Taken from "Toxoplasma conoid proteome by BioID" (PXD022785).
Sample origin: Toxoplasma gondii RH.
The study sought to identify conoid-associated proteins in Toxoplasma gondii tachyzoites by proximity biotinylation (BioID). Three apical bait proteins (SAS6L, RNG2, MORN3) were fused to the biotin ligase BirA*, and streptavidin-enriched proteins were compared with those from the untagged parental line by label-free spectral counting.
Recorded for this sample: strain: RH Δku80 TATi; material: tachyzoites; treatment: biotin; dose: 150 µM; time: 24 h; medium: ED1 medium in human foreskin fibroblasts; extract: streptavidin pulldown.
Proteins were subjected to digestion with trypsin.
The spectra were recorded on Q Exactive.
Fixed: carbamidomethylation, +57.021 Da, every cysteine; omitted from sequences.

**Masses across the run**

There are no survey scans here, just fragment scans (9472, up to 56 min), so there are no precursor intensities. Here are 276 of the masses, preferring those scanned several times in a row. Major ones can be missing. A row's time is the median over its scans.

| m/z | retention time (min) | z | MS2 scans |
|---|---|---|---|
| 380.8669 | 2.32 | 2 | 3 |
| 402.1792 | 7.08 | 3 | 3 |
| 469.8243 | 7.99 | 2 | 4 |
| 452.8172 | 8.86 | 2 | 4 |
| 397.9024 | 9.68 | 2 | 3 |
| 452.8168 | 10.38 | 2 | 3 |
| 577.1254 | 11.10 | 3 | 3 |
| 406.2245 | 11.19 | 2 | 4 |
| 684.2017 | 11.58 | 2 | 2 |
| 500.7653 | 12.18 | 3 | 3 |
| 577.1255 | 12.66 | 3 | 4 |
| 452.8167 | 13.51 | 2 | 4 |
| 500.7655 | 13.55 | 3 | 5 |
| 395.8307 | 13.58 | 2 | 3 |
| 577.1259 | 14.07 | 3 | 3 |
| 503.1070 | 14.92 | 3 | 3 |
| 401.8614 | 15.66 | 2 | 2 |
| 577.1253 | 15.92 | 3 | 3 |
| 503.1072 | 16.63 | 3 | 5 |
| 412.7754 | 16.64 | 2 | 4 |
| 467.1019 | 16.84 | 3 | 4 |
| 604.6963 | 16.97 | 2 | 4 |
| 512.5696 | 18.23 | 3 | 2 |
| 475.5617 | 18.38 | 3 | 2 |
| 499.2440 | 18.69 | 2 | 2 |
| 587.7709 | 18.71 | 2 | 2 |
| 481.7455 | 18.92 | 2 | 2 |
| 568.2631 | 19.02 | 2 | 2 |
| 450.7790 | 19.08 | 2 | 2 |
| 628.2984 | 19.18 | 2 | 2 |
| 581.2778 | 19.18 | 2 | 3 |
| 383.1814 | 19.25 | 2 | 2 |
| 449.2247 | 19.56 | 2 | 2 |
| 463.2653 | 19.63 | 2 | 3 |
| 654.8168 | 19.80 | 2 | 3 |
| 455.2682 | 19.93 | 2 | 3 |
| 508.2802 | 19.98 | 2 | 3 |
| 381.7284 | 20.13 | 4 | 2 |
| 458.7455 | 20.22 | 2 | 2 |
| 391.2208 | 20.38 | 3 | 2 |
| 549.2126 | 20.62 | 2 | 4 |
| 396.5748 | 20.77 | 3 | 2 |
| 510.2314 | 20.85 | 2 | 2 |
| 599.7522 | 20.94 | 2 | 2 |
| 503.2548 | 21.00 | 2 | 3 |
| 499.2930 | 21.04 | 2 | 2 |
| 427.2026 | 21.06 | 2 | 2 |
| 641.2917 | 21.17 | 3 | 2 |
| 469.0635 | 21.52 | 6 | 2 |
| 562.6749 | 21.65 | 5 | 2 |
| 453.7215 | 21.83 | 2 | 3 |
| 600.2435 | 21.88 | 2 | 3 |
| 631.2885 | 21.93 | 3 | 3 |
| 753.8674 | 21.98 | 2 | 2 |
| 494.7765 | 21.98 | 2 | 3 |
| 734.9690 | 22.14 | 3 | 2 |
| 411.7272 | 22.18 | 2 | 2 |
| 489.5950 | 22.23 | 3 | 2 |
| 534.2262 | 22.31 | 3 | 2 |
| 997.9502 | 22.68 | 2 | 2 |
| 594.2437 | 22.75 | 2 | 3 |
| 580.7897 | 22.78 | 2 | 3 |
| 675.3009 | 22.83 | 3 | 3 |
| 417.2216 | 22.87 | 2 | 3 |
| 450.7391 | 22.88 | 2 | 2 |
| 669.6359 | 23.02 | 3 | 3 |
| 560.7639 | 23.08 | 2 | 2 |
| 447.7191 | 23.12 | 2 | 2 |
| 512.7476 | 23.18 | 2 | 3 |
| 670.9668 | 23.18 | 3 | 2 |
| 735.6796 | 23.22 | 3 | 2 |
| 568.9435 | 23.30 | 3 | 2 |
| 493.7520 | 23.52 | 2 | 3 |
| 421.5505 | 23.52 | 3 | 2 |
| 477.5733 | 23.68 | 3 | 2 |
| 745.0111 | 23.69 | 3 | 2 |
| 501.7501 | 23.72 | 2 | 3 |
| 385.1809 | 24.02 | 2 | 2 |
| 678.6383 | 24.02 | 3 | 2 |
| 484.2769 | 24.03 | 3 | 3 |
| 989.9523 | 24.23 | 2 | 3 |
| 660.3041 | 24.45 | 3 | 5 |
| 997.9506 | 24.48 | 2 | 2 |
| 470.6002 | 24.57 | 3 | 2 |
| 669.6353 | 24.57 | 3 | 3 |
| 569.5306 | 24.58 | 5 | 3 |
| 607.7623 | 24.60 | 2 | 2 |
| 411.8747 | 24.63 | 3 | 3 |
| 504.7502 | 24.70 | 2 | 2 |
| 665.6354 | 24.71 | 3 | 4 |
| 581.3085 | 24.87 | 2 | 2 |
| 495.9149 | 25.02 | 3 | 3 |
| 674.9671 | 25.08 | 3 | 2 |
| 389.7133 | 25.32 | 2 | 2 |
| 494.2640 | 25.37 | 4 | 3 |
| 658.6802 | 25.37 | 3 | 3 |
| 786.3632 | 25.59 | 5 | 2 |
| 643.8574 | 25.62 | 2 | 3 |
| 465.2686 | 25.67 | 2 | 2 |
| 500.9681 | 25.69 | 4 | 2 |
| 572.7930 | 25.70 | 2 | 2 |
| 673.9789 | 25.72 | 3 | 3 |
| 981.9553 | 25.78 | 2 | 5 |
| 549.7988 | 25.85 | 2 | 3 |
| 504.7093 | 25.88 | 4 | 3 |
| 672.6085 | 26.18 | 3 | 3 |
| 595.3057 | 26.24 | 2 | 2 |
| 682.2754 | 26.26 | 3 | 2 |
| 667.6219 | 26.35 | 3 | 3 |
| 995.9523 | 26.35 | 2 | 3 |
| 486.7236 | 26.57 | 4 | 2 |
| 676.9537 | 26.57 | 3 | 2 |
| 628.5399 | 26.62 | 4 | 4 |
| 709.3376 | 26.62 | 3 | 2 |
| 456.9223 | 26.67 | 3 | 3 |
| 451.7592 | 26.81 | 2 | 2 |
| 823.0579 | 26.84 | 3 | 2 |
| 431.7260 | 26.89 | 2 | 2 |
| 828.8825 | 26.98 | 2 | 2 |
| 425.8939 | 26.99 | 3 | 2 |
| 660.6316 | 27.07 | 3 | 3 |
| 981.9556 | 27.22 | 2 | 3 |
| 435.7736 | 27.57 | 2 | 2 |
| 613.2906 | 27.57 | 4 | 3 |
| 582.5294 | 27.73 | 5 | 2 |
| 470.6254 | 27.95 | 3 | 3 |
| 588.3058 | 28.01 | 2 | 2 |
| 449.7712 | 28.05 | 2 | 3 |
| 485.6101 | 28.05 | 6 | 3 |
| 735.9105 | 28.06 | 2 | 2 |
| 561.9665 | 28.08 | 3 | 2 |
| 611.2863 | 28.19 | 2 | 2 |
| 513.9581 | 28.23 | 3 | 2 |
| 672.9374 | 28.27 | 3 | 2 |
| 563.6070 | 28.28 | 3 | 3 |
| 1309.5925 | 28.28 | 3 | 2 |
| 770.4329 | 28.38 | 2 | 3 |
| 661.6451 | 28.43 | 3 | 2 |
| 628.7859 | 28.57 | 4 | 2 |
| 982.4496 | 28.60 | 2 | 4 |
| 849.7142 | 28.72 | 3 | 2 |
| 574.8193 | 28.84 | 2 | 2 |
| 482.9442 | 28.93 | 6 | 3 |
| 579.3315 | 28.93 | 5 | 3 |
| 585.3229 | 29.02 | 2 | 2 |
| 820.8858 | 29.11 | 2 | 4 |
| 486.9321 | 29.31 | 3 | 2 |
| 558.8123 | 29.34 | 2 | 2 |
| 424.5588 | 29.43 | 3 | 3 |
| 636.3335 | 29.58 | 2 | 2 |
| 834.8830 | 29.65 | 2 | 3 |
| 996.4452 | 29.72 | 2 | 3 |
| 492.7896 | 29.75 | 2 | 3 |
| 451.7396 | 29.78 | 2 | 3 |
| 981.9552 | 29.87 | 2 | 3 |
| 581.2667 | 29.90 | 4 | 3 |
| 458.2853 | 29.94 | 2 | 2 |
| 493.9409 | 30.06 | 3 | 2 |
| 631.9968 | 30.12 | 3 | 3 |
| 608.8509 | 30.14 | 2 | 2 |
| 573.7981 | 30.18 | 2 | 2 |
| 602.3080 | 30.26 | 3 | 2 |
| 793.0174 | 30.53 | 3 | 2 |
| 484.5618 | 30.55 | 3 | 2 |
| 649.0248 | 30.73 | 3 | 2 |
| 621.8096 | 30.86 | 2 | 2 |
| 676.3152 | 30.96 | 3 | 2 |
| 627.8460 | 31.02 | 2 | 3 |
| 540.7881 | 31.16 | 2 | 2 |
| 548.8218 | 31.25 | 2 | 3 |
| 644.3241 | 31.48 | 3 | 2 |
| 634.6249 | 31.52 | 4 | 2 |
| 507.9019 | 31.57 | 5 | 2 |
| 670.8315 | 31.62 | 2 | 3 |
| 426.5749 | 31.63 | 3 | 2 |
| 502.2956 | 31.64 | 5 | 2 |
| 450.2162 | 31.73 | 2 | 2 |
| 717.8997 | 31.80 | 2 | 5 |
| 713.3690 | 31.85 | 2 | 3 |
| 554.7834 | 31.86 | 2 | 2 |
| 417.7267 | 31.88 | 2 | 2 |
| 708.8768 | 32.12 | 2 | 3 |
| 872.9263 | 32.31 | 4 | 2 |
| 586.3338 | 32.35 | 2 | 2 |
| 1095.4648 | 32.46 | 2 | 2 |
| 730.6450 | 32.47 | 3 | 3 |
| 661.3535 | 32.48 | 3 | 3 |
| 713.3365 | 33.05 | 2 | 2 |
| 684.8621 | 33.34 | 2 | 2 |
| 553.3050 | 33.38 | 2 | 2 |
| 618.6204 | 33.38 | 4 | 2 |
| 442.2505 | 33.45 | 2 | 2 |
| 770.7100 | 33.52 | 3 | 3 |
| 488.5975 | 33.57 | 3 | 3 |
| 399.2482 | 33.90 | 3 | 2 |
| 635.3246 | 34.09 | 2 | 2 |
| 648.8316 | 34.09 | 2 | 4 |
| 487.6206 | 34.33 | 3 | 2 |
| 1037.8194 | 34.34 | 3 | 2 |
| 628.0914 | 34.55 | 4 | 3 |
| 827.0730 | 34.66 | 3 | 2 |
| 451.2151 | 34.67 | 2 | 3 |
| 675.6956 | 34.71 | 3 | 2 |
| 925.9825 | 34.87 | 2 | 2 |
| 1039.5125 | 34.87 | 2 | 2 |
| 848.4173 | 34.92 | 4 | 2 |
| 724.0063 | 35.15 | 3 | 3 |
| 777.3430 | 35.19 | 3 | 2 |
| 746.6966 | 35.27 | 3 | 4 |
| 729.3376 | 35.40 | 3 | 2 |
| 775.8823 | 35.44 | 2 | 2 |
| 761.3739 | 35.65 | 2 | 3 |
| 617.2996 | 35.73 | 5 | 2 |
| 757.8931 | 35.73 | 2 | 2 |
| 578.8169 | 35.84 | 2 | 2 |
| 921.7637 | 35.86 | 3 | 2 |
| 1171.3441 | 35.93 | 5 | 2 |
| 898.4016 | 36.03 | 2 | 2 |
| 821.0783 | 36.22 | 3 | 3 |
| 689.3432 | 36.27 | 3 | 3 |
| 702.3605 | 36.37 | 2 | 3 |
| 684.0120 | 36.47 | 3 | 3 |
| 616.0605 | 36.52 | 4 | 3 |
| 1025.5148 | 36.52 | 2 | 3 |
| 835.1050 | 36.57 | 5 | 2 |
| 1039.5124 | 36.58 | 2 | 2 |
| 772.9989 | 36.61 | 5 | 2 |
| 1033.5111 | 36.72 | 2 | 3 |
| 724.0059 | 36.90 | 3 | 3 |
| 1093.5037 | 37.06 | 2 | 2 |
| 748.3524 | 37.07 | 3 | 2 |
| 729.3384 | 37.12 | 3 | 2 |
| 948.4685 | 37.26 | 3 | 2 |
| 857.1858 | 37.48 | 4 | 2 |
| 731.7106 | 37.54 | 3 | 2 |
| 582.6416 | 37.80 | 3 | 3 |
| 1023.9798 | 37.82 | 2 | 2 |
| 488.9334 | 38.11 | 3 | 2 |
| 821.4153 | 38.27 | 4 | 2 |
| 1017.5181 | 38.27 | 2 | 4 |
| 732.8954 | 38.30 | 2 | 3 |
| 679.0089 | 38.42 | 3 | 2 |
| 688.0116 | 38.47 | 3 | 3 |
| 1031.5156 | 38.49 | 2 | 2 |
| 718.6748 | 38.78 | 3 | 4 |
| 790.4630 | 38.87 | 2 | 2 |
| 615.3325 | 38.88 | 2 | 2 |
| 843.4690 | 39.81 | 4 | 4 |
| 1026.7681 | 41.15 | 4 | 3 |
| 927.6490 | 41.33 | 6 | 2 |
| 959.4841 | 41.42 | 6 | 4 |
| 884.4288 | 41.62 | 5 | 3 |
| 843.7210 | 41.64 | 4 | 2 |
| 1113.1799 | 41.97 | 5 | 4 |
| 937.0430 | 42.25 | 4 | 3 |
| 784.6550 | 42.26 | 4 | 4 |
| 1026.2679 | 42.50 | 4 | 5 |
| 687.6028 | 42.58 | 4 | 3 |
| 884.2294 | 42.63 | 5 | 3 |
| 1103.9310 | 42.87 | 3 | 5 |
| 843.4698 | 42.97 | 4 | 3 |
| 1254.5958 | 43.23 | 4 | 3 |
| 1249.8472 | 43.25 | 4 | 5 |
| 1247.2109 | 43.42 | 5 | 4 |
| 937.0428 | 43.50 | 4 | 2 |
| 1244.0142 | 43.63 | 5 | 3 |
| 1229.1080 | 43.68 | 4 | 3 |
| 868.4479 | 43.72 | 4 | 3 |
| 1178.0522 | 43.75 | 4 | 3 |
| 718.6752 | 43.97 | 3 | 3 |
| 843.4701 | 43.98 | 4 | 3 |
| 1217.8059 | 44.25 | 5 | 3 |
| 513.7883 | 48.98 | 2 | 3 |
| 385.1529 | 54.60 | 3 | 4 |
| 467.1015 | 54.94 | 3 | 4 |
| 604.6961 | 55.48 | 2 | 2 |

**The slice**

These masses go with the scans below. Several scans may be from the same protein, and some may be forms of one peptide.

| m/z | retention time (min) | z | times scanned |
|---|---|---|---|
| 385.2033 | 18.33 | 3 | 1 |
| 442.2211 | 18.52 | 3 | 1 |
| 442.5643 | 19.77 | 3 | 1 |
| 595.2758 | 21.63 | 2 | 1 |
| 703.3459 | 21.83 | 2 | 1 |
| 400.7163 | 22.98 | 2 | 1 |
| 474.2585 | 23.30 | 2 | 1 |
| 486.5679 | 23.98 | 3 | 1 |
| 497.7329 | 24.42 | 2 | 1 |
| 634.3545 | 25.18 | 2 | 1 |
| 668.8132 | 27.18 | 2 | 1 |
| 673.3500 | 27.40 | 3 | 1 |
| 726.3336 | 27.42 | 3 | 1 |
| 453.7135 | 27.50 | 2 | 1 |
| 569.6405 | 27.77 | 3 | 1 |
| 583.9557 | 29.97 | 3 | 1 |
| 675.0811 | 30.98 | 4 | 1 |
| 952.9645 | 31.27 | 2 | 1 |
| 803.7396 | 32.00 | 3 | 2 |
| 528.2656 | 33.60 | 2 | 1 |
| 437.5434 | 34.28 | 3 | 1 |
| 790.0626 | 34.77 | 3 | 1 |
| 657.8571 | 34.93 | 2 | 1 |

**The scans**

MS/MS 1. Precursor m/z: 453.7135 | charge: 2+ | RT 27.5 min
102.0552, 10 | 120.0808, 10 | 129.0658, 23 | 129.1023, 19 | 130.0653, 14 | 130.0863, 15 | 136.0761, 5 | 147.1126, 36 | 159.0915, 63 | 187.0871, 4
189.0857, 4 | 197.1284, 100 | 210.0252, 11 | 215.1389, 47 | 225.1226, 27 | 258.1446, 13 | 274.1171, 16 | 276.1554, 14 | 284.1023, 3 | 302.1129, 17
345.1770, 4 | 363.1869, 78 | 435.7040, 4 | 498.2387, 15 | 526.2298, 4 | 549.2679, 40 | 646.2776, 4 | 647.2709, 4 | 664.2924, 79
Matches:
- EIDWSEK [0.99]
Protein: Uncharacterized protein (BN1205_062000, A0A125YYX2)
What each peak is: 147.1126 y1, 276.1554 y2, 363.1869 y3, 549.2679 y4, 664.2924 y5, 129.1023 y1-H2O, 130.0863 y1-NH3, 258.1446 y2-H2O, 345.1770 y3-H2O, 646.2776 y5-H2O, 647.2709 y5-NH3, 225.1226 b2-H2O, 526.2298 b4-H2O, 102.0552 a1, 215.1389 a2, 274.1171 int WS, 302.1129 int DW, 159.0915 imm. W

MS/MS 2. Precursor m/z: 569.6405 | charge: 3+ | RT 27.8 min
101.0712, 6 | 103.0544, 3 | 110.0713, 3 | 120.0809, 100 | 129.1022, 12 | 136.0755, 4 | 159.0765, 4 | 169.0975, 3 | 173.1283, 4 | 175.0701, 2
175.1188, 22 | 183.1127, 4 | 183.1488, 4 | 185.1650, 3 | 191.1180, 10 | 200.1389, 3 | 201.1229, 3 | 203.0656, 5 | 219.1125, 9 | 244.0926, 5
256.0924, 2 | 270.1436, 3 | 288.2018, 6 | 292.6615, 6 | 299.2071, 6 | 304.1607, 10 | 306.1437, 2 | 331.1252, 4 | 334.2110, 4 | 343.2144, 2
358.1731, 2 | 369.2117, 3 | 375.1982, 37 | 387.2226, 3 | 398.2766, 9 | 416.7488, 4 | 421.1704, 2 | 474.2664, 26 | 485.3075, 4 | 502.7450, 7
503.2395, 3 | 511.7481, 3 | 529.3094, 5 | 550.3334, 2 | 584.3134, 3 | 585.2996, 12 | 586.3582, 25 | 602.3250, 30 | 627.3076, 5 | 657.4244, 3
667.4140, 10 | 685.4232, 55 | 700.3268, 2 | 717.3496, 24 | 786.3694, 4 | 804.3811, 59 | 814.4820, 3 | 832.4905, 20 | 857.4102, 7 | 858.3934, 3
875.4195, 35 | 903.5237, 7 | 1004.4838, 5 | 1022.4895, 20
Matches:
- KAVVSTVFASDQVAER [0.99]
Protein: Uncharacterized protein (BN1205_062000, A0A125YYX2)
What each peak is: 175.1188 y1, 304.1607 y2, 375.1982 y3, 474.2664 y4, 602.3250 y5, 717.3496 y6, 804.3811 y7, 875.4195 y8, 1022.4895 y9, 511.7481 y9²⁺, 200.1389 b2, 299.2071 b3, 398.2766 b4, 485.3075 b5, 586.3582 b6, 685.4232 b7, 343.2144 b7²⁺, 832.4905 b8, 416.7488 b8²⁺, 903.5237 b9, 358.1731 y3-NH3, 584.3134 y5-H2O, 585.2996 y5-NH3, 292.6615 y5-H2O²⁺, 700.3268 y6-NH3, 786.3694 y7-H2O, 857.4102 y8-H2O, 858.3934 y8-NH3, 1004.4838 y9-H2O, 502.7450 y9-H2O²⁺, 503.2395 y9-NH3²⁺, 183.1127 b2-NH3, 667.4140 b7-H2O, 334.2110 b7-H2O²⁺, 814.4820 b8-H2O, 657.4244 a7, 159.0765 int AS, 173.1283 int TV-CO, 175.0701 int SD-CO, 191.1180 int FA-CO, 201.1229 int TV, 203.0656 int SD, 219.1125 int FA, 244.0926 int DQ, 306.1437 int FAS, 331.1252 int SDQ, 387.2226 int VVST, 421.1704 int FASD, 101.0712 imm. Q, 120.0809 imm. F

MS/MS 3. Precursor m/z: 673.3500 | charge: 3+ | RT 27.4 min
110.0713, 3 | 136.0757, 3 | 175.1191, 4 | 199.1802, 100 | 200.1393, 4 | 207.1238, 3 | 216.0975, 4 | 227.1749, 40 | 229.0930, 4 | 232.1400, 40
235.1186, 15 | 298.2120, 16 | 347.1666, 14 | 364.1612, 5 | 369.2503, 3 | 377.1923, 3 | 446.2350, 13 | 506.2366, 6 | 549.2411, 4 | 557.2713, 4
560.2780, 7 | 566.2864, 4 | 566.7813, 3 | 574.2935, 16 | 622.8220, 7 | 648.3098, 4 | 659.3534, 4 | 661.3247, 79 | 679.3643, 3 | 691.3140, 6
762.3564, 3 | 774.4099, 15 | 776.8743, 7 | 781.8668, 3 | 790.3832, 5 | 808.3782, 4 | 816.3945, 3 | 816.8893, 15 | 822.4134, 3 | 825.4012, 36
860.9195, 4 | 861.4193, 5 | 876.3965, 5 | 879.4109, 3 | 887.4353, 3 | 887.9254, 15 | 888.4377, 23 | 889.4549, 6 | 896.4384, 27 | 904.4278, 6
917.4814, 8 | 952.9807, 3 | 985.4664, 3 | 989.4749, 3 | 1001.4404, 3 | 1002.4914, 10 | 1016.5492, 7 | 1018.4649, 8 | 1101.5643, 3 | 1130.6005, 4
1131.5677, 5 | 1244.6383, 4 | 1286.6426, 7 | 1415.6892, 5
Matches:
- LIAAPHEGQVNNLSQVDGR [0.99]
Protein: Uncharacterized protein (BN1205_062000, A0A125YYX2)
What each peak is: 175.1191 y1, 232.1400 y2, 347.1666 y3, 446.2350 y4, 574.2935 y5, 661.3247 y6, 774.4099 y7, 1002.4914 y9, 1101.5643 y10, 1286.6426 y12, 1415.6892 y13, 776.8743 y14²⁺, 825.4012 y15²⁺, 860.9195 y16²⁺, 896.4384 y17²⁺, 952.9807 y18²⁺, 227.1749 b2, 298.2120 b3, 369.2503 b4, 917.4814 b9, 1016.5492 b10, 1130.6005 b11, 1244.6383 b12, 622.8220 b12²⁺, 679.3643 b13²⁺, 557.2713 y5-NH3, 985.4664 y9-NH3, 816.3945 y15-H2O²⁺, 816.8893 y15-NH3²⁺, 887.4353 y17-H2O²⁺, 887.9254 y17-NH3²⁺, 199.1802 a2, 207.1238 int PH-CO, 216.0975 int SQ, 229.0930 int NN, 235.1186 int PH, 364.1612 int PHE, 377.1923 int AAPH, 549.2411 int PHEGQ, 648.3098 int PHEGQV, 110.0713 imm. H, 861.4193 y16²⁺ 13C

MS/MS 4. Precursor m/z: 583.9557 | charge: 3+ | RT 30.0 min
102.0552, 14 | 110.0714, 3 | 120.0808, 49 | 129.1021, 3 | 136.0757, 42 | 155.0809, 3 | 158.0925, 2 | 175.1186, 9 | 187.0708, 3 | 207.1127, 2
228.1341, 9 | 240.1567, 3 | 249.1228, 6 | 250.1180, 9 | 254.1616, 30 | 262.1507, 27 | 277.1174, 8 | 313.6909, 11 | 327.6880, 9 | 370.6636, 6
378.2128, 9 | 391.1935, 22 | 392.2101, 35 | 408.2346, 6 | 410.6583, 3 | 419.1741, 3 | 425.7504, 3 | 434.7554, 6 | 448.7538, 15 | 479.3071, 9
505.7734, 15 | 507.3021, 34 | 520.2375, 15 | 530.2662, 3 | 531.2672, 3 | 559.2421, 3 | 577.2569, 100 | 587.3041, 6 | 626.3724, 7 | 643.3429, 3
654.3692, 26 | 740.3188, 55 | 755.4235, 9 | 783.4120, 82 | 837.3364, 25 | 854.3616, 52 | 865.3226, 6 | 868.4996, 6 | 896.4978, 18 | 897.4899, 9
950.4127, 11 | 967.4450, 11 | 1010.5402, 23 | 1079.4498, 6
Matches:
- PRPGVFELNYGEESR [0.99]
Protein: Uncharacterized protein (BN1205_062000, A0A125YYX2)
What each peak is: 175.1186 y1, 262.1507 y2, 391.1935 y3, 520.2375 y4, 577.2569 y5, 740.3188 y6, 370.6636 y6²⁺, 854.3616 y7, 967.4450 y8, 254.1616 b2, 408.2346 b4, 507.3021 b5, 654.3692 b6, 327.6880 b6²⁺, 783.4120 b7, 392.2101 b7²⁺, 896.4978 b8, 448.7538 b8²⁺, 1010.5402 b9, 505.7734 b9²⁺, 587.3041 b10²⁺, 158.0925 y1-NH3, 559.2421 y5-H2O, 837.3364 y7-NH3, 419.1741 y7-NH3²⁺, 950.4127 y8-NH3, 479.3071 a5, 626.3724 a6, 755.4235 a7, 868.4996 a8, 155.0809 int PG, 187.0708 int GE, 228.1341 int LN, 249.1228 int FE-CO, 277.1174 int FE, 643.3429 int PGVFEL, 102.0552 imm. E, 120.0808 imm. F, 136.0757 imm. Y

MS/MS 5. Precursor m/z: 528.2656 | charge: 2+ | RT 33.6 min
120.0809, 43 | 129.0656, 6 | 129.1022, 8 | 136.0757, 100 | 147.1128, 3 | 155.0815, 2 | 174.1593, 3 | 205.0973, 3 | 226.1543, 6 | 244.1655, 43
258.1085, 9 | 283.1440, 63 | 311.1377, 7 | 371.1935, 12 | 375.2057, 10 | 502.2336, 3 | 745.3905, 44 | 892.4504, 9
Matches:
- YFGAELMPK [0.99]
Protein: Uncharacterized protein (BN1205_062000, A0A125YYX2)
What each peak is: 147.1128 y1, 244.1655 y2, 375.2057 y3, 745.3905 y7, 892.4504 y8, 311.1377 b2, 129.1022 y1-H2O, 226.1543 y2-H2O, 283.1440 a2, 129.0656 int GA, 205.0973 int FG, 258.1085 int GAE, 371.1935 int GAEL, 120.0809 imm. F, 136.0757 imm. Y

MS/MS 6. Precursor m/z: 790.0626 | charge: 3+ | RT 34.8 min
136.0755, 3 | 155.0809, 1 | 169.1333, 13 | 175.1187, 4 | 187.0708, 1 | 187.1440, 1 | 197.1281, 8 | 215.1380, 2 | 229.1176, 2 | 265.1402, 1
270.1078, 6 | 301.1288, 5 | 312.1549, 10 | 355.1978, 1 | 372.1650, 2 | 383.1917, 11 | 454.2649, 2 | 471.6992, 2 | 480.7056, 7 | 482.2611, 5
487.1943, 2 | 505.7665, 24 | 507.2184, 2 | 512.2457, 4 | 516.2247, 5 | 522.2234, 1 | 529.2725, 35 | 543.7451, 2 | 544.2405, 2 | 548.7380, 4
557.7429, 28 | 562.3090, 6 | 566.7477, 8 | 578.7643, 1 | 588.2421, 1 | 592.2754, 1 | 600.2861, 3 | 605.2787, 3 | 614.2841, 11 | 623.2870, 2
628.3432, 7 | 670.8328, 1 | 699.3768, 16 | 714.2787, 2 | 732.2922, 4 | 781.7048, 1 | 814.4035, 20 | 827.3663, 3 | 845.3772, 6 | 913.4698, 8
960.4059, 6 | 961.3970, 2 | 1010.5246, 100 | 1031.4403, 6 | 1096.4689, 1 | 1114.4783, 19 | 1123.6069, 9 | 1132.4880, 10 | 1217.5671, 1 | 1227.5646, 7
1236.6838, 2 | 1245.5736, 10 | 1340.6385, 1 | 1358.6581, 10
Matches:
- YHADTGSLDATLLPVDAVPQER [0.99]
Protein: Uncharacterized protein (BN1205_062000, A0A125YYX2)
What each peak is: 175.1187 y1, 529.2725 y4, 265.1402 y4²⁺, 628.3432 y5, 699.3768 y6, 814.4035 y7, 913.4698 y8, 1010.5246 y9, 505.7665 y9²⁺, 1123.6069 y10, 562.3090 y10²⁺, 1236.6838 y11, 301.1288 b2, 372.1650 b3, 487.1943 b4, 588.2421 b5, 732.2922 b7, 845.3772 b8, 960.4059 b9, 480.7056 b9²⁺, 1031.4403 b10, 516.2247 b10²⁺, 1132.4880 b11, 566.7477 b11²⁺, 1245.5736 b12, 623.2870 b12²⁺, 1358.6581 b13, 512.2457 y4-NH3, 714.2787 b7-H2O, 827.3663 b8-H2O, 471.6992 b9-H2O²⁺, 507.2184 b10-H2O²⁺, 1114.4783 b11-H2O, 557.7429 b11-H2O²⁺, 1227.5646 b12-H2O, 614.2841 b12-H2O²⁺, 1340.6385 b13-H2O, 670.8328 b13-H2O²⁺, 169.1333 int PV-CO, 187.0708 int AD, 187.1440 int TL-CO, 197.1281 int PV, 215.1380 int TL, 229.1176 int LD, 312.1549 int PVD, 383.1917 int PVDA, 482.2611 int PVDAV, 136.0755 imm. Y

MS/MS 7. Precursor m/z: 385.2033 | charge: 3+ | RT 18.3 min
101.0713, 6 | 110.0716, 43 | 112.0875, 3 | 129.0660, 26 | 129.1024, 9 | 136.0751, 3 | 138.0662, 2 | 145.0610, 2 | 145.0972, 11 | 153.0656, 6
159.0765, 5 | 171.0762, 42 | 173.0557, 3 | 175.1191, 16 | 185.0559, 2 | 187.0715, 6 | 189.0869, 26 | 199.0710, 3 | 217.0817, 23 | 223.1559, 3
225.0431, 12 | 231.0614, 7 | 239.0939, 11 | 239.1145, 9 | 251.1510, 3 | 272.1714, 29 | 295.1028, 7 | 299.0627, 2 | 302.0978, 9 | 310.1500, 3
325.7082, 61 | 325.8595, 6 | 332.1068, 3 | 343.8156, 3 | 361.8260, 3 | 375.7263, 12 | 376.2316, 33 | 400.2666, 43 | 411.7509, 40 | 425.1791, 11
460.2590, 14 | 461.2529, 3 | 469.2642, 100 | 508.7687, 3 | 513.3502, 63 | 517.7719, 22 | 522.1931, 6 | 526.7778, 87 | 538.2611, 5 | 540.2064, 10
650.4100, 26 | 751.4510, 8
Matches:
- TDDATHIKPR [0.99]
Protein: Uncharacterized protein (BN1205_062000, A0A125YYX2)
What each peak is: 175.1191 y1, 272.1714 y2, 400.2666 y3, 513.3502 y4, 650.4100 y5, 325.7082 y5²⁺, 751.4510 y6, 376.2316 y6²⁺, 411.7509 y7²⁺, 469.2642 y8²⁺, 526.7778 y9²⁺, 217.0817 b2, 332.1068 b3, 460.2590 y8-H2O²⁺, 517.7719 y9-H2O²⁺, 199.0710 b2-H2O, 189.0869 a2, 159.0765 int DA-CO, 187.0715 int DA, 223.1559 int HI-CO, 231.0614 int DD, 239.1145 int TH, 251.1510 int HI, 302.0978 int DDA, 310.1500 int ATH, 425.1791 int DATH, 110.0716 imm. H, 112.0875 imm. R-NH3

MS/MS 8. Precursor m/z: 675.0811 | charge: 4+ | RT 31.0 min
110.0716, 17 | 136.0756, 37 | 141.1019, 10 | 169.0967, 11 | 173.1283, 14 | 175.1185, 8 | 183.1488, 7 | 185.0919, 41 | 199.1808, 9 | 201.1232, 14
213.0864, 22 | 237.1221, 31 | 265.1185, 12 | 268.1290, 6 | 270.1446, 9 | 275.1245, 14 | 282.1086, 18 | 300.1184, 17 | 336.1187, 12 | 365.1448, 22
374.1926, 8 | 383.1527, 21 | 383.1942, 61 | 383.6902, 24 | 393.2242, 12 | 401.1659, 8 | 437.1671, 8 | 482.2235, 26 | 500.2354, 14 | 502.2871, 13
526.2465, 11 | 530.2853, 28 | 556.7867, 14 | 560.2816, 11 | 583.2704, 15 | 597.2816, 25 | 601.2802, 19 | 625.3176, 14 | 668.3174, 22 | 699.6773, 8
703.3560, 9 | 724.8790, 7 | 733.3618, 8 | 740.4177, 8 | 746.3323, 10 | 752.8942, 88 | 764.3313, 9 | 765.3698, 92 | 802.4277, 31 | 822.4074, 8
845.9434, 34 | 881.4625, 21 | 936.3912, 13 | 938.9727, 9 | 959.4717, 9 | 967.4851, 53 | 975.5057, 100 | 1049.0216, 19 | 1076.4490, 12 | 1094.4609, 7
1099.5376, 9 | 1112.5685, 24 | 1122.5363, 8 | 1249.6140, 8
Matches:
- DPSTVTYGDASVGVVHHPLPAAGMYR [0.95]
Protein: Uncharacterized protein (BN1205_062000, A0A125YYX2)
What each peak is: 175.1185 y1, 526.2465 y4, 597.2816 y5, 668.3174 y6, 765.3698 y7, 975.5057 y9, 1112.5685 y10, 556.7867 y10²⁺, 1249.6140 y11, 625.3176 y11²⁺, 752.8942 y14²⁺, 802.4277 y15²⁺, 845.9434 y16²⁺, 881.4625 y17²⁺, 938.9727 y18²⁺, 967.4851 y19²⁺, 1049.0216 y20²⁺, 699.6773 y20³⁺, 1099.5376 y21²⁺, 733.3618 y21³⁺, 213.0864 b2, 300.1184 b3, 401.1659 b4, 500.2354 b5, 601.2802 b6, 936.3912 b9, 1094.4609 b11, 282.1086 b3-H2O, 383.1527 b4-H2O, 482.2235 b5-H2O, 583.2704 b6-H2O, 746.3323 b7-H2O, 1076.4490 b11-H2O, 185.0919 a2, 141.1019 int PA-CO, 169.0967 int PA, 173.1283 int TV-CO, 201.1232 int TV, 237.1221 int TY-CO, 265.1185 int TY, 275.1245 int HH, 336.1187 int YGD, 374.1926 int VHH, 393.2242 int GVVH, 437.1671 int TYGD, 110.0716 imm. H, 136.0756 imm. Y

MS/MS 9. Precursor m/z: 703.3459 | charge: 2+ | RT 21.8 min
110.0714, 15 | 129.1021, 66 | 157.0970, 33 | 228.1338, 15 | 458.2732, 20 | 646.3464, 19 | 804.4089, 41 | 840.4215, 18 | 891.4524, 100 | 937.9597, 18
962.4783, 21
Matches:
- STGPTASSTASPSVR [0.90]
Protein: Uncharacterized protein (TGVEG_222050, V5B2P4)
What each peak is: 458.2732 y4, 804.4089 y8, 891.4524 y9, 962.4783 y10

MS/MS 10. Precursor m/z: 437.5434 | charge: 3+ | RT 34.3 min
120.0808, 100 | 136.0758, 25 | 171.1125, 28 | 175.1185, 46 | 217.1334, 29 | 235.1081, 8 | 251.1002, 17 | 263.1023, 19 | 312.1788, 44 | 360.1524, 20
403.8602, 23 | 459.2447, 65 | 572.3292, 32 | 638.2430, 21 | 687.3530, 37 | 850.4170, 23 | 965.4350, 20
Matches:
- TPFDYDLFHR [0.99]
Protein: Uncharacterized protein (BN1205_062000, A0A125YYX2)
What each peak is: 175.1185 y1, 312.1788 y2, 459.2447 y3, 572.3292 y4, 687.3530 y5, 850.4170 y6, 965.4350 y7, 403.8602 y9³⁺, 171.1125 a2, 235.1081 int FD-CO, 263.1023 int FD, 360.1524 int PFD, 638.2430 int PFDYD, 120.0808 imm. F, 136.0758 imm. Y

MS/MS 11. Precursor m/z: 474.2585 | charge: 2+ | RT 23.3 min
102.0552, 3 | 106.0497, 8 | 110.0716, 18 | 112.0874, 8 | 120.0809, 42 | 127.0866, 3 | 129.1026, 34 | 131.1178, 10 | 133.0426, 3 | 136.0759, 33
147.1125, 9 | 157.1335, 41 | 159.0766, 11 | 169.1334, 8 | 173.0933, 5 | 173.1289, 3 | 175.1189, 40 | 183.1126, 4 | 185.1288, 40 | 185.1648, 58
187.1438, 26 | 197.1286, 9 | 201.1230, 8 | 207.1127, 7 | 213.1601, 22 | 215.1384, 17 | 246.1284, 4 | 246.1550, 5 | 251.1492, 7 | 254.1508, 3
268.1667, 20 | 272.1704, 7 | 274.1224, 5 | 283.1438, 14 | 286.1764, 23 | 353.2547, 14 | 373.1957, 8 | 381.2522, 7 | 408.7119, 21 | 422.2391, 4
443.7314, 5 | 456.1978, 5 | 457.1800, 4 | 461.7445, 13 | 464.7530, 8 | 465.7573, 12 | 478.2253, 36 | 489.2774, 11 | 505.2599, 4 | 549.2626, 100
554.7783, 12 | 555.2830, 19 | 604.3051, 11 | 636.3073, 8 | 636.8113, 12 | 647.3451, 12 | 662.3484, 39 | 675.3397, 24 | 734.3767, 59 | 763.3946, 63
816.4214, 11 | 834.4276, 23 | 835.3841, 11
Matches:
- LATLASSER [0.90]
Protein: FAD binding domain-containing protein (TGRH88_023690, A0A7J6K817)
What each peak is: 175.1189 y1, 478.2253 y4, 549.2626 y5, 662.3484 y6, 763.3946 y7, 834.4276 y8, 185.1288 b2, 286.1764 b3, 373.1957 y7-H2O²⁺, 816.4214 y8-H2O, 408.7119 y8-H2O²⁺, 268.1667 b3-H2O, 381.2522 b4-H2O, 157.1335 a2, 159.0766 int AS, 173.0933 int AT, 187.1438 int TL-CO, 197.1286 int TL-H2O, 215.1384 int TL, 102.0552 imm. E, 112.0874 imm. R-NH3

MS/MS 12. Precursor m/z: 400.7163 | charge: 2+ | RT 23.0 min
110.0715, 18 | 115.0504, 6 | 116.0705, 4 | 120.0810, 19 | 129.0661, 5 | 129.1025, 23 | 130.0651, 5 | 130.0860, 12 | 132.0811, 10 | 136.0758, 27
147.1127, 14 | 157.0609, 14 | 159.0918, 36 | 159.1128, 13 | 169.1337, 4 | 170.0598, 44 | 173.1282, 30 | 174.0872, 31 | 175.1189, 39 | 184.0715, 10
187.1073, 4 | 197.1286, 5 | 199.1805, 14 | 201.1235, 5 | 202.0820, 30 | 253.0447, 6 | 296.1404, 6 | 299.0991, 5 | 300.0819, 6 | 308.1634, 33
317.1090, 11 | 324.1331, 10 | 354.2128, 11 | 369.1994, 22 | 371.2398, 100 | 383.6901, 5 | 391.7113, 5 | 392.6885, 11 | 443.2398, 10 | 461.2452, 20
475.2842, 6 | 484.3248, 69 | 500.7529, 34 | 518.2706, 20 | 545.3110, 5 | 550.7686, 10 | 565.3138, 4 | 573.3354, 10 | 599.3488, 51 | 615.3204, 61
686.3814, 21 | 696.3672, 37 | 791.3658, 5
Matches:
- NSDLPVR [0.99]
Protein: transaldolase (BN1205_026040, A0A0F7V1Q1)
What each peak is: 175.1189 y1, 371.2398 y3, 484.3248 y4, 599.3488 y5, 686.3814 y6, 202.0820 b2, 317.1090 b3, 354.2128 y3-NH3, 184.0715 b2-H2O, 299.0991 b3-H2O, 300.0819 b3-NH3, 174.0872 a2, 391.7113 precursor-H2O²⁺

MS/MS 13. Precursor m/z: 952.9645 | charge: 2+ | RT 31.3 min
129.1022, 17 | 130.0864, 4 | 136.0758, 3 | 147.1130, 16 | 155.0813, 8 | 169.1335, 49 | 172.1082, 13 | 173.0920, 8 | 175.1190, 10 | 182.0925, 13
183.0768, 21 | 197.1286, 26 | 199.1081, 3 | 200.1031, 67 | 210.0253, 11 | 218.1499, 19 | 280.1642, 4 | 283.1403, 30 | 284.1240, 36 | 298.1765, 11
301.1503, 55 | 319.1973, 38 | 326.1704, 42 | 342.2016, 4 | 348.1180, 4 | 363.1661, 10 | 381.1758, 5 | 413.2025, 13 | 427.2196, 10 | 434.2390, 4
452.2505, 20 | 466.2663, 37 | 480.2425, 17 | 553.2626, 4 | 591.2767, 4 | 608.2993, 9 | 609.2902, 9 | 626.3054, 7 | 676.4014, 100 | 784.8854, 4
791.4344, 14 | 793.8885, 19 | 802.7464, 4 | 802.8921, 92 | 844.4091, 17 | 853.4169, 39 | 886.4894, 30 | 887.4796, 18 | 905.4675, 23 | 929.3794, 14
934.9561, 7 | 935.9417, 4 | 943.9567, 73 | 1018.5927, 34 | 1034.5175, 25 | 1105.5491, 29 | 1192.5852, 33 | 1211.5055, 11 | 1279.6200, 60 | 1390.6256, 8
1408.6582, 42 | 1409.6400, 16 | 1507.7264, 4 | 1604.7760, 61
Matches:
- QATPVESSAENDPIFTAK [0.99]
Protein: Uncharacterized protein (BN1205_062000, A0A125YYX2)
What each peak is: 147.1130 y1, 218.1499 y2, 319.1973 y3, 466.2663 y4, 676.4014 y6, 791.4344 y7, 905.4675 y8, 1034.5175 y9, 1105.5491 y10, 1192.5852 y11, 1279.6200 y12, 1408.6582 y13, 1507.7264 y14, 1604.7760 y15, 802.8921 y15²⁺, 853.4169 y16²⁺, 200.1031 b2, 301.1503 b3, 129.1022 y1-H2O, 130.0864 y1-NH3, 793.8885 y15-H2O²⁺, 844.4091 y16-H2O²⁺, 182.0925 b2-H2O, 183.0768 b2-NH3, 283.1403 b3-H2O, 284.1240 b3-NH3, 381.1758 b4-NH3, 480.2425 b5-NH3, 608.2993 b6-H2O, 609.2902 b6-NH3, 1211.5055 b12-H2O, 172.1082 a2, 943.9567 precursor-H2O²⁺, 155.0813 int AT-H2O, 169.1335 int PV-CO, 173.0920 int AT, 197.1286 int PV, 199.1081 int TP, 280.1642 int TPV-H2O, 298.1765 int TPV, 326.1704 int PVE, 413.2025 int PVES, 427.2196 int TPVE

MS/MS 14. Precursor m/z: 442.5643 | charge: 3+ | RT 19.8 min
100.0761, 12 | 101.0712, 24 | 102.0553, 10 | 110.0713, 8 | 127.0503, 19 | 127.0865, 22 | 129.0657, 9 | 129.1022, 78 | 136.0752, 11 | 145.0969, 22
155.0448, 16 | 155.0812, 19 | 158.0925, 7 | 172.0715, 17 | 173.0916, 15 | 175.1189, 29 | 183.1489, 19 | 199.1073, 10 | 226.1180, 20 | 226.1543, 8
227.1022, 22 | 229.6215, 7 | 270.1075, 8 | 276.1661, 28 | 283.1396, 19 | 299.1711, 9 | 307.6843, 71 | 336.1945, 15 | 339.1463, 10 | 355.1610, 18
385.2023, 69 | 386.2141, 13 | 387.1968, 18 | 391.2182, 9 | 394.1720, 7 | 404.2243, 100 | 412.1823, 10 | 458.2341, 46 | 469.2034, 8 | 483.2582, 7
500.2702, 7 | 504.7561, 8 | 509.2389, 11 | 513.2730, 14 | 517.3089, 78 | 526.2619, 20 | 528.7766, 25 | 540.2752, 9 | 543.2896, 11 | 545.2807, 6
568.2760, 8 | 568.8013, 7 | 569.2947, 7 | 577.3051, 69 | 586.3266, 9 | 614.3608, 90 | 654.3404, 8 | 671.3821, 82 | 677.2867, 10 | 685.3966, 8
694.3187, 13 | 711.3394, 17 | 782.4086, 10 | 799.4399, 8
Matches:
- ATPGDAQVKPGER [0.98]
Protein: FAD binding domain-containing protein (TGRH88_023690, A0A7J6K817)
What each peak is: 175.1189 y1, 458.2341 y4, 229.6215 y4²⁺, 586.3266 y5, 685.3966 y6, 500.2702 y9²⁺, 528.7766 y10²⁺, 577.3051 y11²⁺, 385.2023 y11³⁺, 173.0916 b2, 483.2582 b10²⁺, 158.0925 y1-NH3, 569.2947 y5-NH3, 155.0812 b2-H2O, 145.0969 a2, 101.0712 imm. Q, 102.0553 imm. E

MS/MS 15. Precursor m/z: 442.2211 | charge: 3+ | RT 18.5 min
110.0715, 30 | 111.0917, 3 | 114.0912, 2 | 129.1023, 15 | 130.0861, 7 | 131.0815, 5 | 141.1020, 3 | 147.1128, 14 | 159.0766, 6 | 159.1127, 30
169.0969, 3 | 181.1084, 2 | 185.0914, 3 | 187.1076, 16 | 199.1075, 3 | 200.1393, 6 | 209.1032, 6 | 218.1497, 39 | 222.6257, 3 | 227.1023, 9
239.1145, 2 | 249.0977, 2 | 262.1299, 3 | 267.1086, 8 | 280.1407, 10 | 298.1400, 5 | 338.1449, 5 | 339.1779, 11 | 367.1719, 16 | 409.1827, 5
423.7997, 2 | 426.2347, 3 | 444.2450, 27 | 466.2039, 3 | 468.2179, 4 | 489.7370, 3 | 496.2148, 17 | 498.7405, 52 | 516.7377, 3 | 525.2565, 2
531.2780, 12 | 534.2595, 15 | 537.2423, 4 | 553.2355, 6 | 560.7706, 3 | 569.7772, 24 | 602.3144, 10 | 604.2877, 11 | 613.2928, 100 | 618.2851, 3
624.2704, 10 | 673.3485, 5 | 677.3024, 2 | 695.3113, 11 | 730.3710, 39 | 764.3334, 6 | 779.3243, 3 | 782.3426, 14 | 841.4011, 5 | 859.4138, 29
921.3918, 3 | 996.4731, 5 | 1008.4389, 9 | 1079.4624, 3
Matches:
- VSAAHEGAASPEAK [0.99]
Protein: transaldolase (BN1205_026040, A0A0F7V1Q1)
What each peak is: 147.1128 y1, 218.1497 y2, 444.2450 y4, 222.6257 y4²⁺, 531.2780 y5, 602.3144 y6, 673.3485 y7, 730.3710 y8, 859.4138 y9, 996.4731 y10, 498.7405 y10²⁺, 534.2595 y11²⁺, 569.7772 y12²⁺, 613.2928 y13²⁺, 187.1076 b2, 489.7370 b11²⁺, 129.1023 y1-H2O, 130.0861 y1-NH3, 200.1393 y2-H2O, 426.2347 y4-H2O, 841.4011 y9-H2O, 525.2565 y11-H2O²⁺, 560.7706 y12-H2O²⁺, 604.2877 y13-H2O²⁺, 169.0969 b2-H2O, 159.1127 a2, 131.0815 int SA-CO, 159.0766 int SA, 181.1084 int AH-CO, 185.0914 int SP, 199.1075 int PE-CO, 209.1032 int AH, 227.1023 int PE, 239.1145 int HE-CO, 249.0977 int HE-H2O, 267.1086 int HE, 280.1407 int AAH, 298.1400 int PEA, 338.1449 int AHE, 367.1719 int SAAH, 409.1827 int AAHE, 110.0715 imm. H

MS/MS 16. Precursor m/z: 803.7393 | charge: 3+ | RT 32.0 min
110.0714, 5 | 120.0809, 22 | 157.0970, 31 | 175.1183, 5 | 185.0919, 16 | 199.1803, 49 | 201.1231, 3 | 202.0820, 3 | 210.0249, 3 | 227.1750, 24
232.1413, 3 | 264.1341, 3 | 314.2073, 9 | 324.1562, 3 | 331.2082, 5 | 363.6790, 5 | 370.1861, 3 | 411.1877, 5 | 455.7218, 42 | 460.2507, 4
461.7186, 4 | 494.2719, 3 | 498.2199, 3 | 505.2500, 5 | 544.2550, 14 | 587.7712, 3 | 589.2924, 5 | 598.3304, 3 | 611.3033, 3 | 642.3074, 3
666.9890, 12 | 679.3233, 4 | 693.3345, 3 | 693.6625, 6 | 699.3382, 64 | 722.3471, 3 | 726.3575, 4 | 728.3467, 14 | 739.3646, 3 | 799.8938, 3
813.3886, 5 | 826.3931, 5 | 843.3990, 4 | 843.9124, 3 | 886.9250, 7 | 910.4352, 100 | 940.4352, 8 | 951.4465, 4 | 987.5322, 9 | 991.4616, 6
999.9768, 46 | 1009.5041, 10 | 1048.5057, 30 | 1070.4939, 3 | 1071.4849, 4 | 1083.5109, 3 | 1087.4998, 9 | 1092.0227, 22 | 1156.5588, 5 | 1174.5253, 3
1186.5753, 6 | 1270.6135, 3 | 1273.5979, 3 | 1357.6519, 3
Matches:
- LISPPESSLQSNFVPSHEEVGR [0.99]
Protein: Uncharacterized protein (BN1205_062000, A0A125YYX2)
What each peak is: 175.1183 y1, 232.1413 y2, 331.2082 y3, 460.2507 y4, 589.2924 y5, 726.3575 y6, 363.6790 y6²⁺, 813.3886 y7, 910.4352 y8, 455.7218 y8²⁺, 1009.5041 y9, 505.2500 y9²⁺, 1156.5588 y10, 1270.6135 y11, 1357.6519 y12, 679.3233 y12²⁺, 799.8938 y14²⁺, 886.9250 y16²⁺, 951.4465 y17²⁺, 999.9768 y18²⁺, 1048.5057 y19²⁺, 699.3382 y19³⁺, 1092.0227 y20²⁺, 728.3467 y20³⁺, 227.1750 b2, 314.2073 b3, 991.4616 y18-NH3²⁺, 1083.5109 y20-NH3²⁺, 199.1803 a2, 157.0970 int VG, 185.0919 int SP, 201.1231 int IS, 202.0820 int SN, 324.1562 int PPE, 411.1877 int SPPE, 498.2199 int PPESS, 611.3033 int PPESSL, 642.3074 int PESSLQ, 110.0714 imm. H, 120.0809 imm. F

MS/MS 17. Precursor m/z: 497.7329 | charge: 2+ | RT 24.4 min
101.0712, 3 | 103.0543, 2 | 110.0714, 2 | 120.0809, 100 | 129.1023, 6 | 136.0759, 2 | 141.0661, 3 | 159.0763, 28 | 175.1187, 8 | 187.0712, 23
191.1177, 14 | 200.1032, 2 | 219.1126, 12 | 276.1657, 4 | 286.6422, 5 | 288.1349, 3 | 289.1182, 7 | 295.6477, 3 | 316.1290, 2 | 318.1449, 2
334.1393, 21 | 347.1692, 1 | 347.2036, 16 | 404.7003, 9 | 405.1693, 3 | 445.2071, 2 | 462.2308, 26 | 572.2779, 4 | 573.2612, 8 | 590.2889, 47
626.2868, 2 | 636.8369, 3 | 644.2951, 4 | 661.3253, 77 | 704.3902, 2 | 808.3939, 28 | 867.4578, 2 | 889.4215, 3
Matches:
- DAFAQDATR [0.99]
Protein: Uncharacterized protein (BN1205_062000, A0A125YYX2)
What each peak is: 175.1187 y1, 276.1657 y2, 347.2036 y3, 462.2308 y4, 590.2889 y5, 295.6477 y5²⁺, 661.3253 y6, 808.3939 y7, 404.7003 y7²⁺, 187.0712 b2, 334.1393 b3, 445.2071 y4-NH3, 572.2779 y5-H2O, 573.2612 y5-NH3, 286.6422 y5-H2O²⁺, 644.2951 y6-NH3, 316.1290 b3-H2O, 159.0763 a2, 191.1177 int AF-CO, 200.1032 int AQ, 219.1126 int AF, 347.1692 int FAQ, 101.0712 imm. Q, 120.0809 imm. F

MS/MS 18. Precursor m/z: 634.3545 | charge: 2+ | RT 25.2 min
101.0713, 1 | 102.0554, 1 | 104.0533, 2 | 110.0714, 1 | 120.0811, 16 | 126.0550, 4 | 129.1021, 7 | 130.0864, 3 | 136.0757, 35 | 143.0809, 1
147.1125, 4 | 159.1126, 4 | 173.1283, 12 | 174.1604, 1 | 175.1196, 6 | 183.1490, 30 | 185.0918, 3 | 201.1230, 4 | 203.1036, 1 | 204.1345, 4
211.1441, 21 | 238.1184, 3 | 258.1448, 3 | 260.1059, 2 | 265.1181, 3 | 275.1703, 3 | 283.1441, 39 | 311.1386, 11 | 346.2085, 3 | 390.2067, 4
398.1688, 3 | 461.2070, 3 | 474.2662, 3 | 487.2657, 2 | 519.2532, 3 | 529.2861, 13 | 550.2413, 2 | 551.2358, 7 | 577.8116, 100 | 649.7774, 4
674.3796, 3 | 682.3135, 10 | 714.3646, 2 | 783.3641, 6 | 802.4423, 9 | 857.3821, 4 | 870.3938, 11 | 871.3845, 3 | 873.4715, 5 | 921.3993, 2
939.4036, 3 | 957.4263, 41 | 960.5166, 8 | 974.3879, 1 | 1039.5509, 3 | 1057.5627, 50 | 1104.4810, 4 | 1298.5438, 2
Matches:
- LPPSAGASIQAAGK [0.99]
Protein: Uncharacterized protein (BN1205_062000, A0A125YYX2)
What each peak is: 147.1125 y1, 204.1345 y2, 275.1703 y3, 346.2085 y4, 474.2662 y5, 674.3796 y7, 802.4423 y9, 873.4715 y10, 960.5166 y11, 1057.5627 y12, 529.2861 y12²⁺, 577.8116 y13²⁺, 211.1441 b2, 129.1021 y1-H2O, 130.0864 y1-NH3, 258.1448 y3-NH3, 1039.5509 y12-H2O, 183.1490 a2, 143.0809 int AA, 173.1283 int SI-CO, 185.0918 int PS, 201.1230 int SI, 101.0713 imm. Q

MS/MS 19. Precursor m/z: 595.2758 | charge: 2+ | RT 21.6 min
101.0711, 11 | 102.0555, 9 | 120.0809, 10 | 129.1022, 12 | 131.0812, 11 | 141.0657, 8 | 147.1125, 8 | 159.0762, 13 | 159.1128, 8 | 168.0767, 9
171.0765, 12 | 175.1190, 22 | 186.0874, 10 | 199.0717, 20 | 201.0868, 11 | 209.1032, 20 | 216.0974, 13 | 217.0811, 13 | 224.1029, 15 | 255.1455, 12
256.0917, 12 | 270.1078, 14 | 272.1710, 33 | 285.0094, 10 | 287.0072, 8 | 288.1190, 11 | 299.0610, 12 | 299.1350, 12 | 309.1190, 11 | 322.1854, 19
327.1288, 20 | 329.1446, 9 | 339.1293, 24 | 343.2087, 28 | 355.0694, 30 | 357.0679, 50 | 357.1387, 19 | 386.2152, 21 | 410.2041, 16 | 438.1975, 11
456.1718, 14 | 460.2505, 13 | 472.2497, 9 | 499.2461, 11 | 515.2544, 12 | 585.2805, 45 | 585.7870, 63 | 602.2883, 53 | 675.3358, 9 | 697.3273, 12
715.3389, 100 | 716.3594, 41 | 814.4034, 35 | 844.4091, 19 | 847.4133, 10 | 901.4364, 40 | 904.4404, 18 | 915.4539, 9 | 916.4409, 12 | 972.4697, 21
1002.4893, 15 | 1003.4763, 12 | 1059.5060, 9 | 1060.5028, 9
Matches:
- ESASVENEAPR as its M+1 isotope [0.90]
Protein: FAD binding domain-containing protein (TGRH88_023690, A0A7J6K817)
What each peak is: 175.1190 y1, 272.1710 y2, 343.2087 y3, 472.2497 y4, 715.3389 y6, 814.4034 y7, 901.4364 y8, 972.4697 y9, 1059.5060 y10, 217.0811 b2, 288.1190 b3, 255.1455 y2-NH3, 697.3273 y6-H2O, 199.0717 b2-H2O, 270.1078 b3-H2O, 357.1387 b4-H2O, 102.0555 a1, 1060.5028 y10 13C

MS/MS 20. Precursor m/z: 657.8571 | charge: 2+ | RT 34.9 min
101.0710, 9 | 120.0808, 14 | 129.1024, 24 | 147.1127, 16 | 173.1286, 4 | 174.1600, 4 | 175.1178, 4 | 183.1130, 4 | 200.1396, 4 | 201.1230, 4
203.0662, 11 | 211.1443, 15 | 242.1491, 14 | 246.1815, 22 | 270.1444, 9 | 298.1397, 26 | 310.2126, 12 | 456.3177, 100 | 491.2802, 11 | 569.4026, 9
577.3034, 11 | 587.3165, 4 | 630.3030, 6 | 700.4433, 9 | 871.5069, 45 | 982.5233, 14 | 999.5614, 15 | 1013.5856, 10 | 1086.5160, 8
Matches:
- DSLQGNMIPIVK [0.99]
Protein: Uncharacterized protein (BN1205_062000, A0A125YYX2)
What each peak is: 147.1127 y1, 246.1815 y2, 456.3177 y4, 569.4026 y5, 700.4433 y6, 871.5069 y8, 999.5614 y9, 203.0662 b2, 129.1024 y1-H2O, 298.1397 b3-H2O, 173.1286 int SL-CO, 183.1130 int SL-H2O, 201.1230 int SL, 211.1443 int IP, 242.1491 int LQ, 310.2126 int PIV, 101.0710 imm. Q

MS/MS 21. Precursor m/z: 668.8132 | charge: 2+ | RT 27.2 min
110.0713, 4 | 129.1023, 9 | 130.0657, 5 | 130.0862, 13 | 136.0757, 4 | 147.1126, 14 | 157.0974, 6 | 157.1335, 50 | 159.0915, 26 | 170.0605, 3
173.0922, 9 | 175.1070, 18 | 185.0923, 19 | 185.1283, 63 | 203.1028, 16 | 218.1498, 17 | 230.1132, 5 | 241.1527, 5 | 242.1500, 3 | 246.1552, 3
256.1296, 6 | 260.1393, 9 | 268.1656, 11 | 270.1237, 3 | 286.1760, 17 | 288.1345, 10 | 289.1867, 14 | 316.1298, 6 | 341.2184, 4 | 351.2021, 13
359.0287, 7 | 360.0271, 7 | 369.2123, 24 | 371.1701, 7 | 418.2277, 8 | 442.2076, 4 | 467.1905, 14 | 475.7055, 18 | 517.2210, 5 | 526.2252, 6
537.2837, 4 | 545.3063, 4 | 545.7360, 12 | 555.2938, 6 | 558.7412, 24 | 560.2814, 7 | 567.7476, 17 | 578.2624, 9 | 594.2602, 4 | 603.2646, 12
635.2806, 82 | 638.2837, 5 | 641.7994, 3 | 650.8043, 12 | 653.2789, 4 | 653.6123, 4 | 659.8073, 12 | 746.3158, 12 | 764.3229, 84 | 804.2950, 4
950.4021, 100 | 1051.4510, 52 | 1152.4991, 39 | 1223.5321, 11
Matches:
- LATTWEGCEAAK [0.99]
Protein: transaldolase (BN1205_026040, A0A0F7V1Q1)
What each peak is: 147.1126 y1, 218.1498 y2, 289.1867 y3, 418.2277 y4, 578.2624 y5, 635.2806 y6, 764.3229 y7, 950.4021 y8, 475.7055 y8²⁺, 1051.4510 y9, 526.2252 y9²⁺, 1152.4991 y10, 1223.5321 y11, 185.1283 b2, 286.1760 b3, 129.1023 y1-H2O, 130.0862 y1-NH3, 746.3158 y7-H2O, 467.1905 y8-NH3²⁺, 517.2210 y9-H2O²⁺, 567.7476 y10-H2O²⁺, 603.2646 y11-H2O²⁺, 268.1656 b3-H2O, 369.2123 b4-H2O, 555.2938 b5-H2O, 157.1335 a2, 659.8073 precursor-H2O²⁺, 173.0922 int AT, 175.1070 int TT-CO, 185.0923 int TT-H2O, 203.1028 int TT, 260.1393 int TW-CO, 270.1237 int TW-H2O, 288.1345 int TW, 316.1298 int WE, 159.0915 imm. W

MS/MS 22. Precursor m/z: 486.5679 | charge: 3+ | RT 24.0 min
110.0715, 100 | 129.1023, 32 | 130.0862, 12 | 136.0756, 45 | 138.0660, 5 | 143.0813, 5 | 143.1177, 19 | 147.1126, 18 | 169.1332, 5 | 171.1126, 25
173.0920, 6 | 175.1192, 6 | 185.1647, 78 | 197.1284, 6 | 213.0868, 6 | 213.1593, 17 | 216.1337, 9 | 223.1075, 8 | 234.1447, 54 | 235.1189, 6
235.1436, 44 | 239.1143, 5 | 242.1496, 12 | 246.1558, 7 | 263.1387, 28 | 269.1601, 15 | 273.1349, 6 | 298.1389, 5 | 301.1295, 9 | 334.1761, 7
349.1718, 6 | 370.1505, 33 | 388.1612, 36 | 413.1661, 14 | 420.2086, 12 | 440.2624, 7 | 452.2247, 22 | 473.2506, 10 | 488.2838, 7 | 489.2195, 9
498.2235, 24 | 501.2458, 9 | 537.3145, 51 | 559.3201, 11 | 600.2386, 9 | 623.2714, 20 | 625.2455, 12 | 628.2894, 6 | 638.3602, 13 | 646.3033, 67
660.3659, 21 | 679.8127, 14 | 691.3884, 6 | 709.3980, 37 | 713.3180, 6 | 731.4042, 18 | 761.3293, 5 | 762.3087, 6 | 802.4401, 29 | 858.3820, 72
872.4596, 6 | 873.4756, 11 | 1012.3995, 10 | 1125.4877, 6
Matches:
- VLSYHPDPEADSK [0.99]
Protein: Uncharacterized protein (BN1205_062000, A0A125YYX2)
What each peak is: 147.1126 y1, 234.1447 y2, 349.1718 y3, 420.2086 y4, 646.3033 y6, 761.3293 y7, 858.3820 y8, 498.2235 y9²⁺, 623.2714 y11²⁺, 679.8127 y12²⁺, 213.1593 b2, 129.1023 y1-H2O, 130.0862 y1-NH3, 216.1337 y2-H2O, 628.2894 y6-H2O, 489.2195 y9-H2O²⁺, 185.1647 a2, 213.0868 int PD, 235.1189 int HP, 273.1349 int YH-CO, 298.1389 int PEA, 301.1295 int YH, 370.1505 int SYH-H2O, 388.1612 int SYH, 413.1661 int DPEA, 501.2458 int LSYH, 625.2455 int PDPEAD, 110.0715 imm. H, 136.0756 imm. Y

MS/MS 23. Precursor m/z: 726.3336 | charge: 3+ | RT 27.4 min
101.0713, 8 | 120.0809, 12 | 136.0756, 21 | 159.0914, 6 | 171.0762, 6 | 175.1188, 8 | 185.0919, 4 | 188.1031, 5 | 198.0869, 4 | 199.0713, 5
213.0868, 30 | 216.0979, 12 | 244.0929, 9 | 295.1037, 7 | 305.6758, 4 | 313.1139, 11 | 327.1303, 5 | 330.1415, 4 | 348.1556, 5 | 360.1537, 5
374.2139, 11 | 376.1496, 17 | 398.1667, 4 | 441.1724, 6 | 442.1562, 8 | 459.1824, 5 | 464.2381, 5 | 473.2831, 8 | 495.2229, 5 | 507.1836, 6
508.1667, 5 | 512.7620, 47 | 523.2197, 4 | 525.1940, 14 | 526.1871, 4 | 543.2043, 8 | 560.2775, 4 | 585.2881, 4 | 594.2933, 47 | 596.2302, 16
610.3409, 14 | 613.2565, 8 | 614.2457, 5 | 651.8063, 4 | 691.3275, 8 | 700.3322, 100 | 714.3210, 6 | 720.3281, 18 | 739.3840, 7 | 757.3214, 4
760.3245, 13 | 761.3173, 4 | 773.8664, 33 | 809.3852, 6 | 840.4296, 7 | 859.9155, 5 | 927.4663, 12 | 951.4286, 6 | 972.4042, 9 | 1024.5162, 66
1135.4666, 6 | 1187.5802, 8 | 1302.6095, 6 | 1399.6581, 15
Matches:
- QSNETAFPDYPSTEHVAQR [0.99]
Protein: Uncharacterized protein (BN1205_062000, A0A125YYX2)
What each peak is: 175.1188 y1, 374.2139 y3, 473.2831 y4, 610.3409 y5, 305.6758 y5²⁺, 739.3840 y6, 840.4296 y7, 927.4663 y8, 464.2381 y8²⁺, 1024.5162 y9, 512.7620 y9²⁺, 1187.5802 y10, 594.2933 y10²⁺, 1302.6095 y11, 651.8063 y11²⁺, 1399.6581 y12, 700.3322 y12²⁺, 773.8664 y13²⁺, 809.3852 y14²⁺, 859.9155 y15²⁺, 216.0979 b2, 330.1415 b3, 459.1824 b4, 585.2881 y10-H2O²⁺, 691.3275 y12-H2O²⁺, 198.0869 b2-H2O, 199.0713 b2-NH3, 313.1139 b3-NH3, 441.1724 b4-H2O, 442.1562 b4-NH3, 543.2043 b5-NH3, 613.2565 b6-H2O, 614.2457 b6-NH3, 760.3245 b7-H2O, 972.4042 b9-H2O, 1135.4666 b10-H2O, 101.0713 a1, 188.1031 a2, 720.3281 precursor-H2O³⁺, 185.0919 int PS, 213.0868 int PD, 244.0929 int NE, 348.1556 int YPS, 360.1537 int FPD, 376.1496 int PDY, 523.2197 int FPDY, 120.0809 imm. F, 136.0756 imm. Y

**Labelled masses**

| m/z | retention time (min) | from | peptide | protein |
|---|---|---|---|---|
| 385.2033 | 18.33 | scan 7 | TDDATHIKPR | Uncharacterized protein (A0A125YYX2) |
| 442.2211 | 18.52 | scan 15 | VSAAHEGAASPEAK | transaldolase (A0A0F7V1Q1) |
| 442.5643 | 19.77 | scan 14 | ATPGDAQVKPGER | FAD binding domain-containing protein (A0A7J6K817) |
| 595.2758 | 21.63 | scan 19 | ESASVENEAPR as its M+1 isotope | FAD binding domain-containing protein (A0A7J6K817) |
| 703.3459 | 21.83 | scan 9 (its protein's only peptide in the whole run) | STGPTASSTASPSVR | Uncharacterized protein (V5B2P4) (rests on one peptide) |
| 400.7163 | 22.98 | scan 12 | NSDLPVR | transaldolase (A0A0F7V1Q1) |
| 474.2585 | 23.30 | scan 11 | LATLASSER | FAD binding domain-containing protein (A0A7J6K817) |
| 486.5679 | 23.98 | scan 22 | VLSYHPDPEADSK | Uncharacterized protein (A0A125YYX2) |
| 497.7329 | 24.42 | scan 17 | DAFAQDATR | Uncharacterized protein (A0A125YYX2) |
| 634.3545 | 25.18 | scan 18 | LPPSAGASIQAAGK | Uncharacterized protein (A0A125YYX2) |
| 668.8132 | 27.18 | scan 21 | LATTWEGCEAAK | transaldolase (A0A0F7V1Q1) |
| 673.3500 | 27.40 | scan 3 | LIAAPHEGQVNNLSQVDGR | Uncharacterized protein (A0A125YYX2) |
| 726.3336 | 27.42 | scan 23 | QSNETAFPDYPSTEHVAQR | Uncharacterized protein (A0A125YYX2) |
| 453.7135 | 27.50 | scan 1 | EIDWSEK | Uncharacterized protein (A0A125YYX2) |
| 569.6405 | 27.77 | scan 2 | KAVVSTVFASDQVAER | Uncharacterized protein (A0A125YYX2) |
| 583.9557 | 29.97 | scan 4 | PRPGVFELNYGEESR | Uncharacterized protein (A0A125YYX2) |
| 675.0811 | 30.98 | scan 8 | DPSTVTYGDASVGVVHHPLPAAGMYR | Uncharacterized protein (A0A125YYX2) |
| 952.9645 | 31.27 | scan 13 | QATPVESSAENDPIFTAK | Uncharacterized protein (A0A125YYX2) |
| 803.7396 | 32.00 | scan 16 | LISPPESSLQSNFVPSHEEVGR | Uncharacterized protein (A0A125YYX2) |
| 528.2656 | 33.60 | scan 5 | YFGAELMPK | Uncharacterized protein (A0A125YYX2) |
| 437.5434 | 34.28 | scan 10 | TPFDYDLFHR | Uncharacterized protein (A0A125YYX2) |
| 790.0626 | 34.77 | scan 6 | YHADTGSLDATLLPVDAVPQER | Uncharacterized protein (A0A125YYX2) |
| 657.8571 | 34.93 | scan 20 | DSLQGNMIPIVK | Uncharacterized protein (A0A125YYX2) |

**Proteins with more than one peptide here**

- Scans 1, 2, 3, 4, 5, 6, 7, 8, 10, 13, 16, 17, 18, 20, 22 and 23: 16 peptides of Uncharacterized protein (BN1205_062000, A0A125YYX2). These scans cover residues 2-16, 23-48, 62-80, 113-121, 151-169, 207-215, 230-239, 242-262, 267-282, 318-335, 402-414, 471-480, 508-529, 534-555 and 565-576 of its 583 residues.
- Scans 11, 14 and 19: 3 peptides of FAD binding domain-containing protein (TGRH88_023690, A0A7J6K817). These scans cover residues 391-401, 451-463 and 1026-1034 of its 1390 residues.
- Scans 12, 15 and 21: 3 peptides of transaldolase (BN1205_026040, A0A0F7V1Q1). These scans cover residues 8-21, 168-179 and 291-297 of its 364 residues.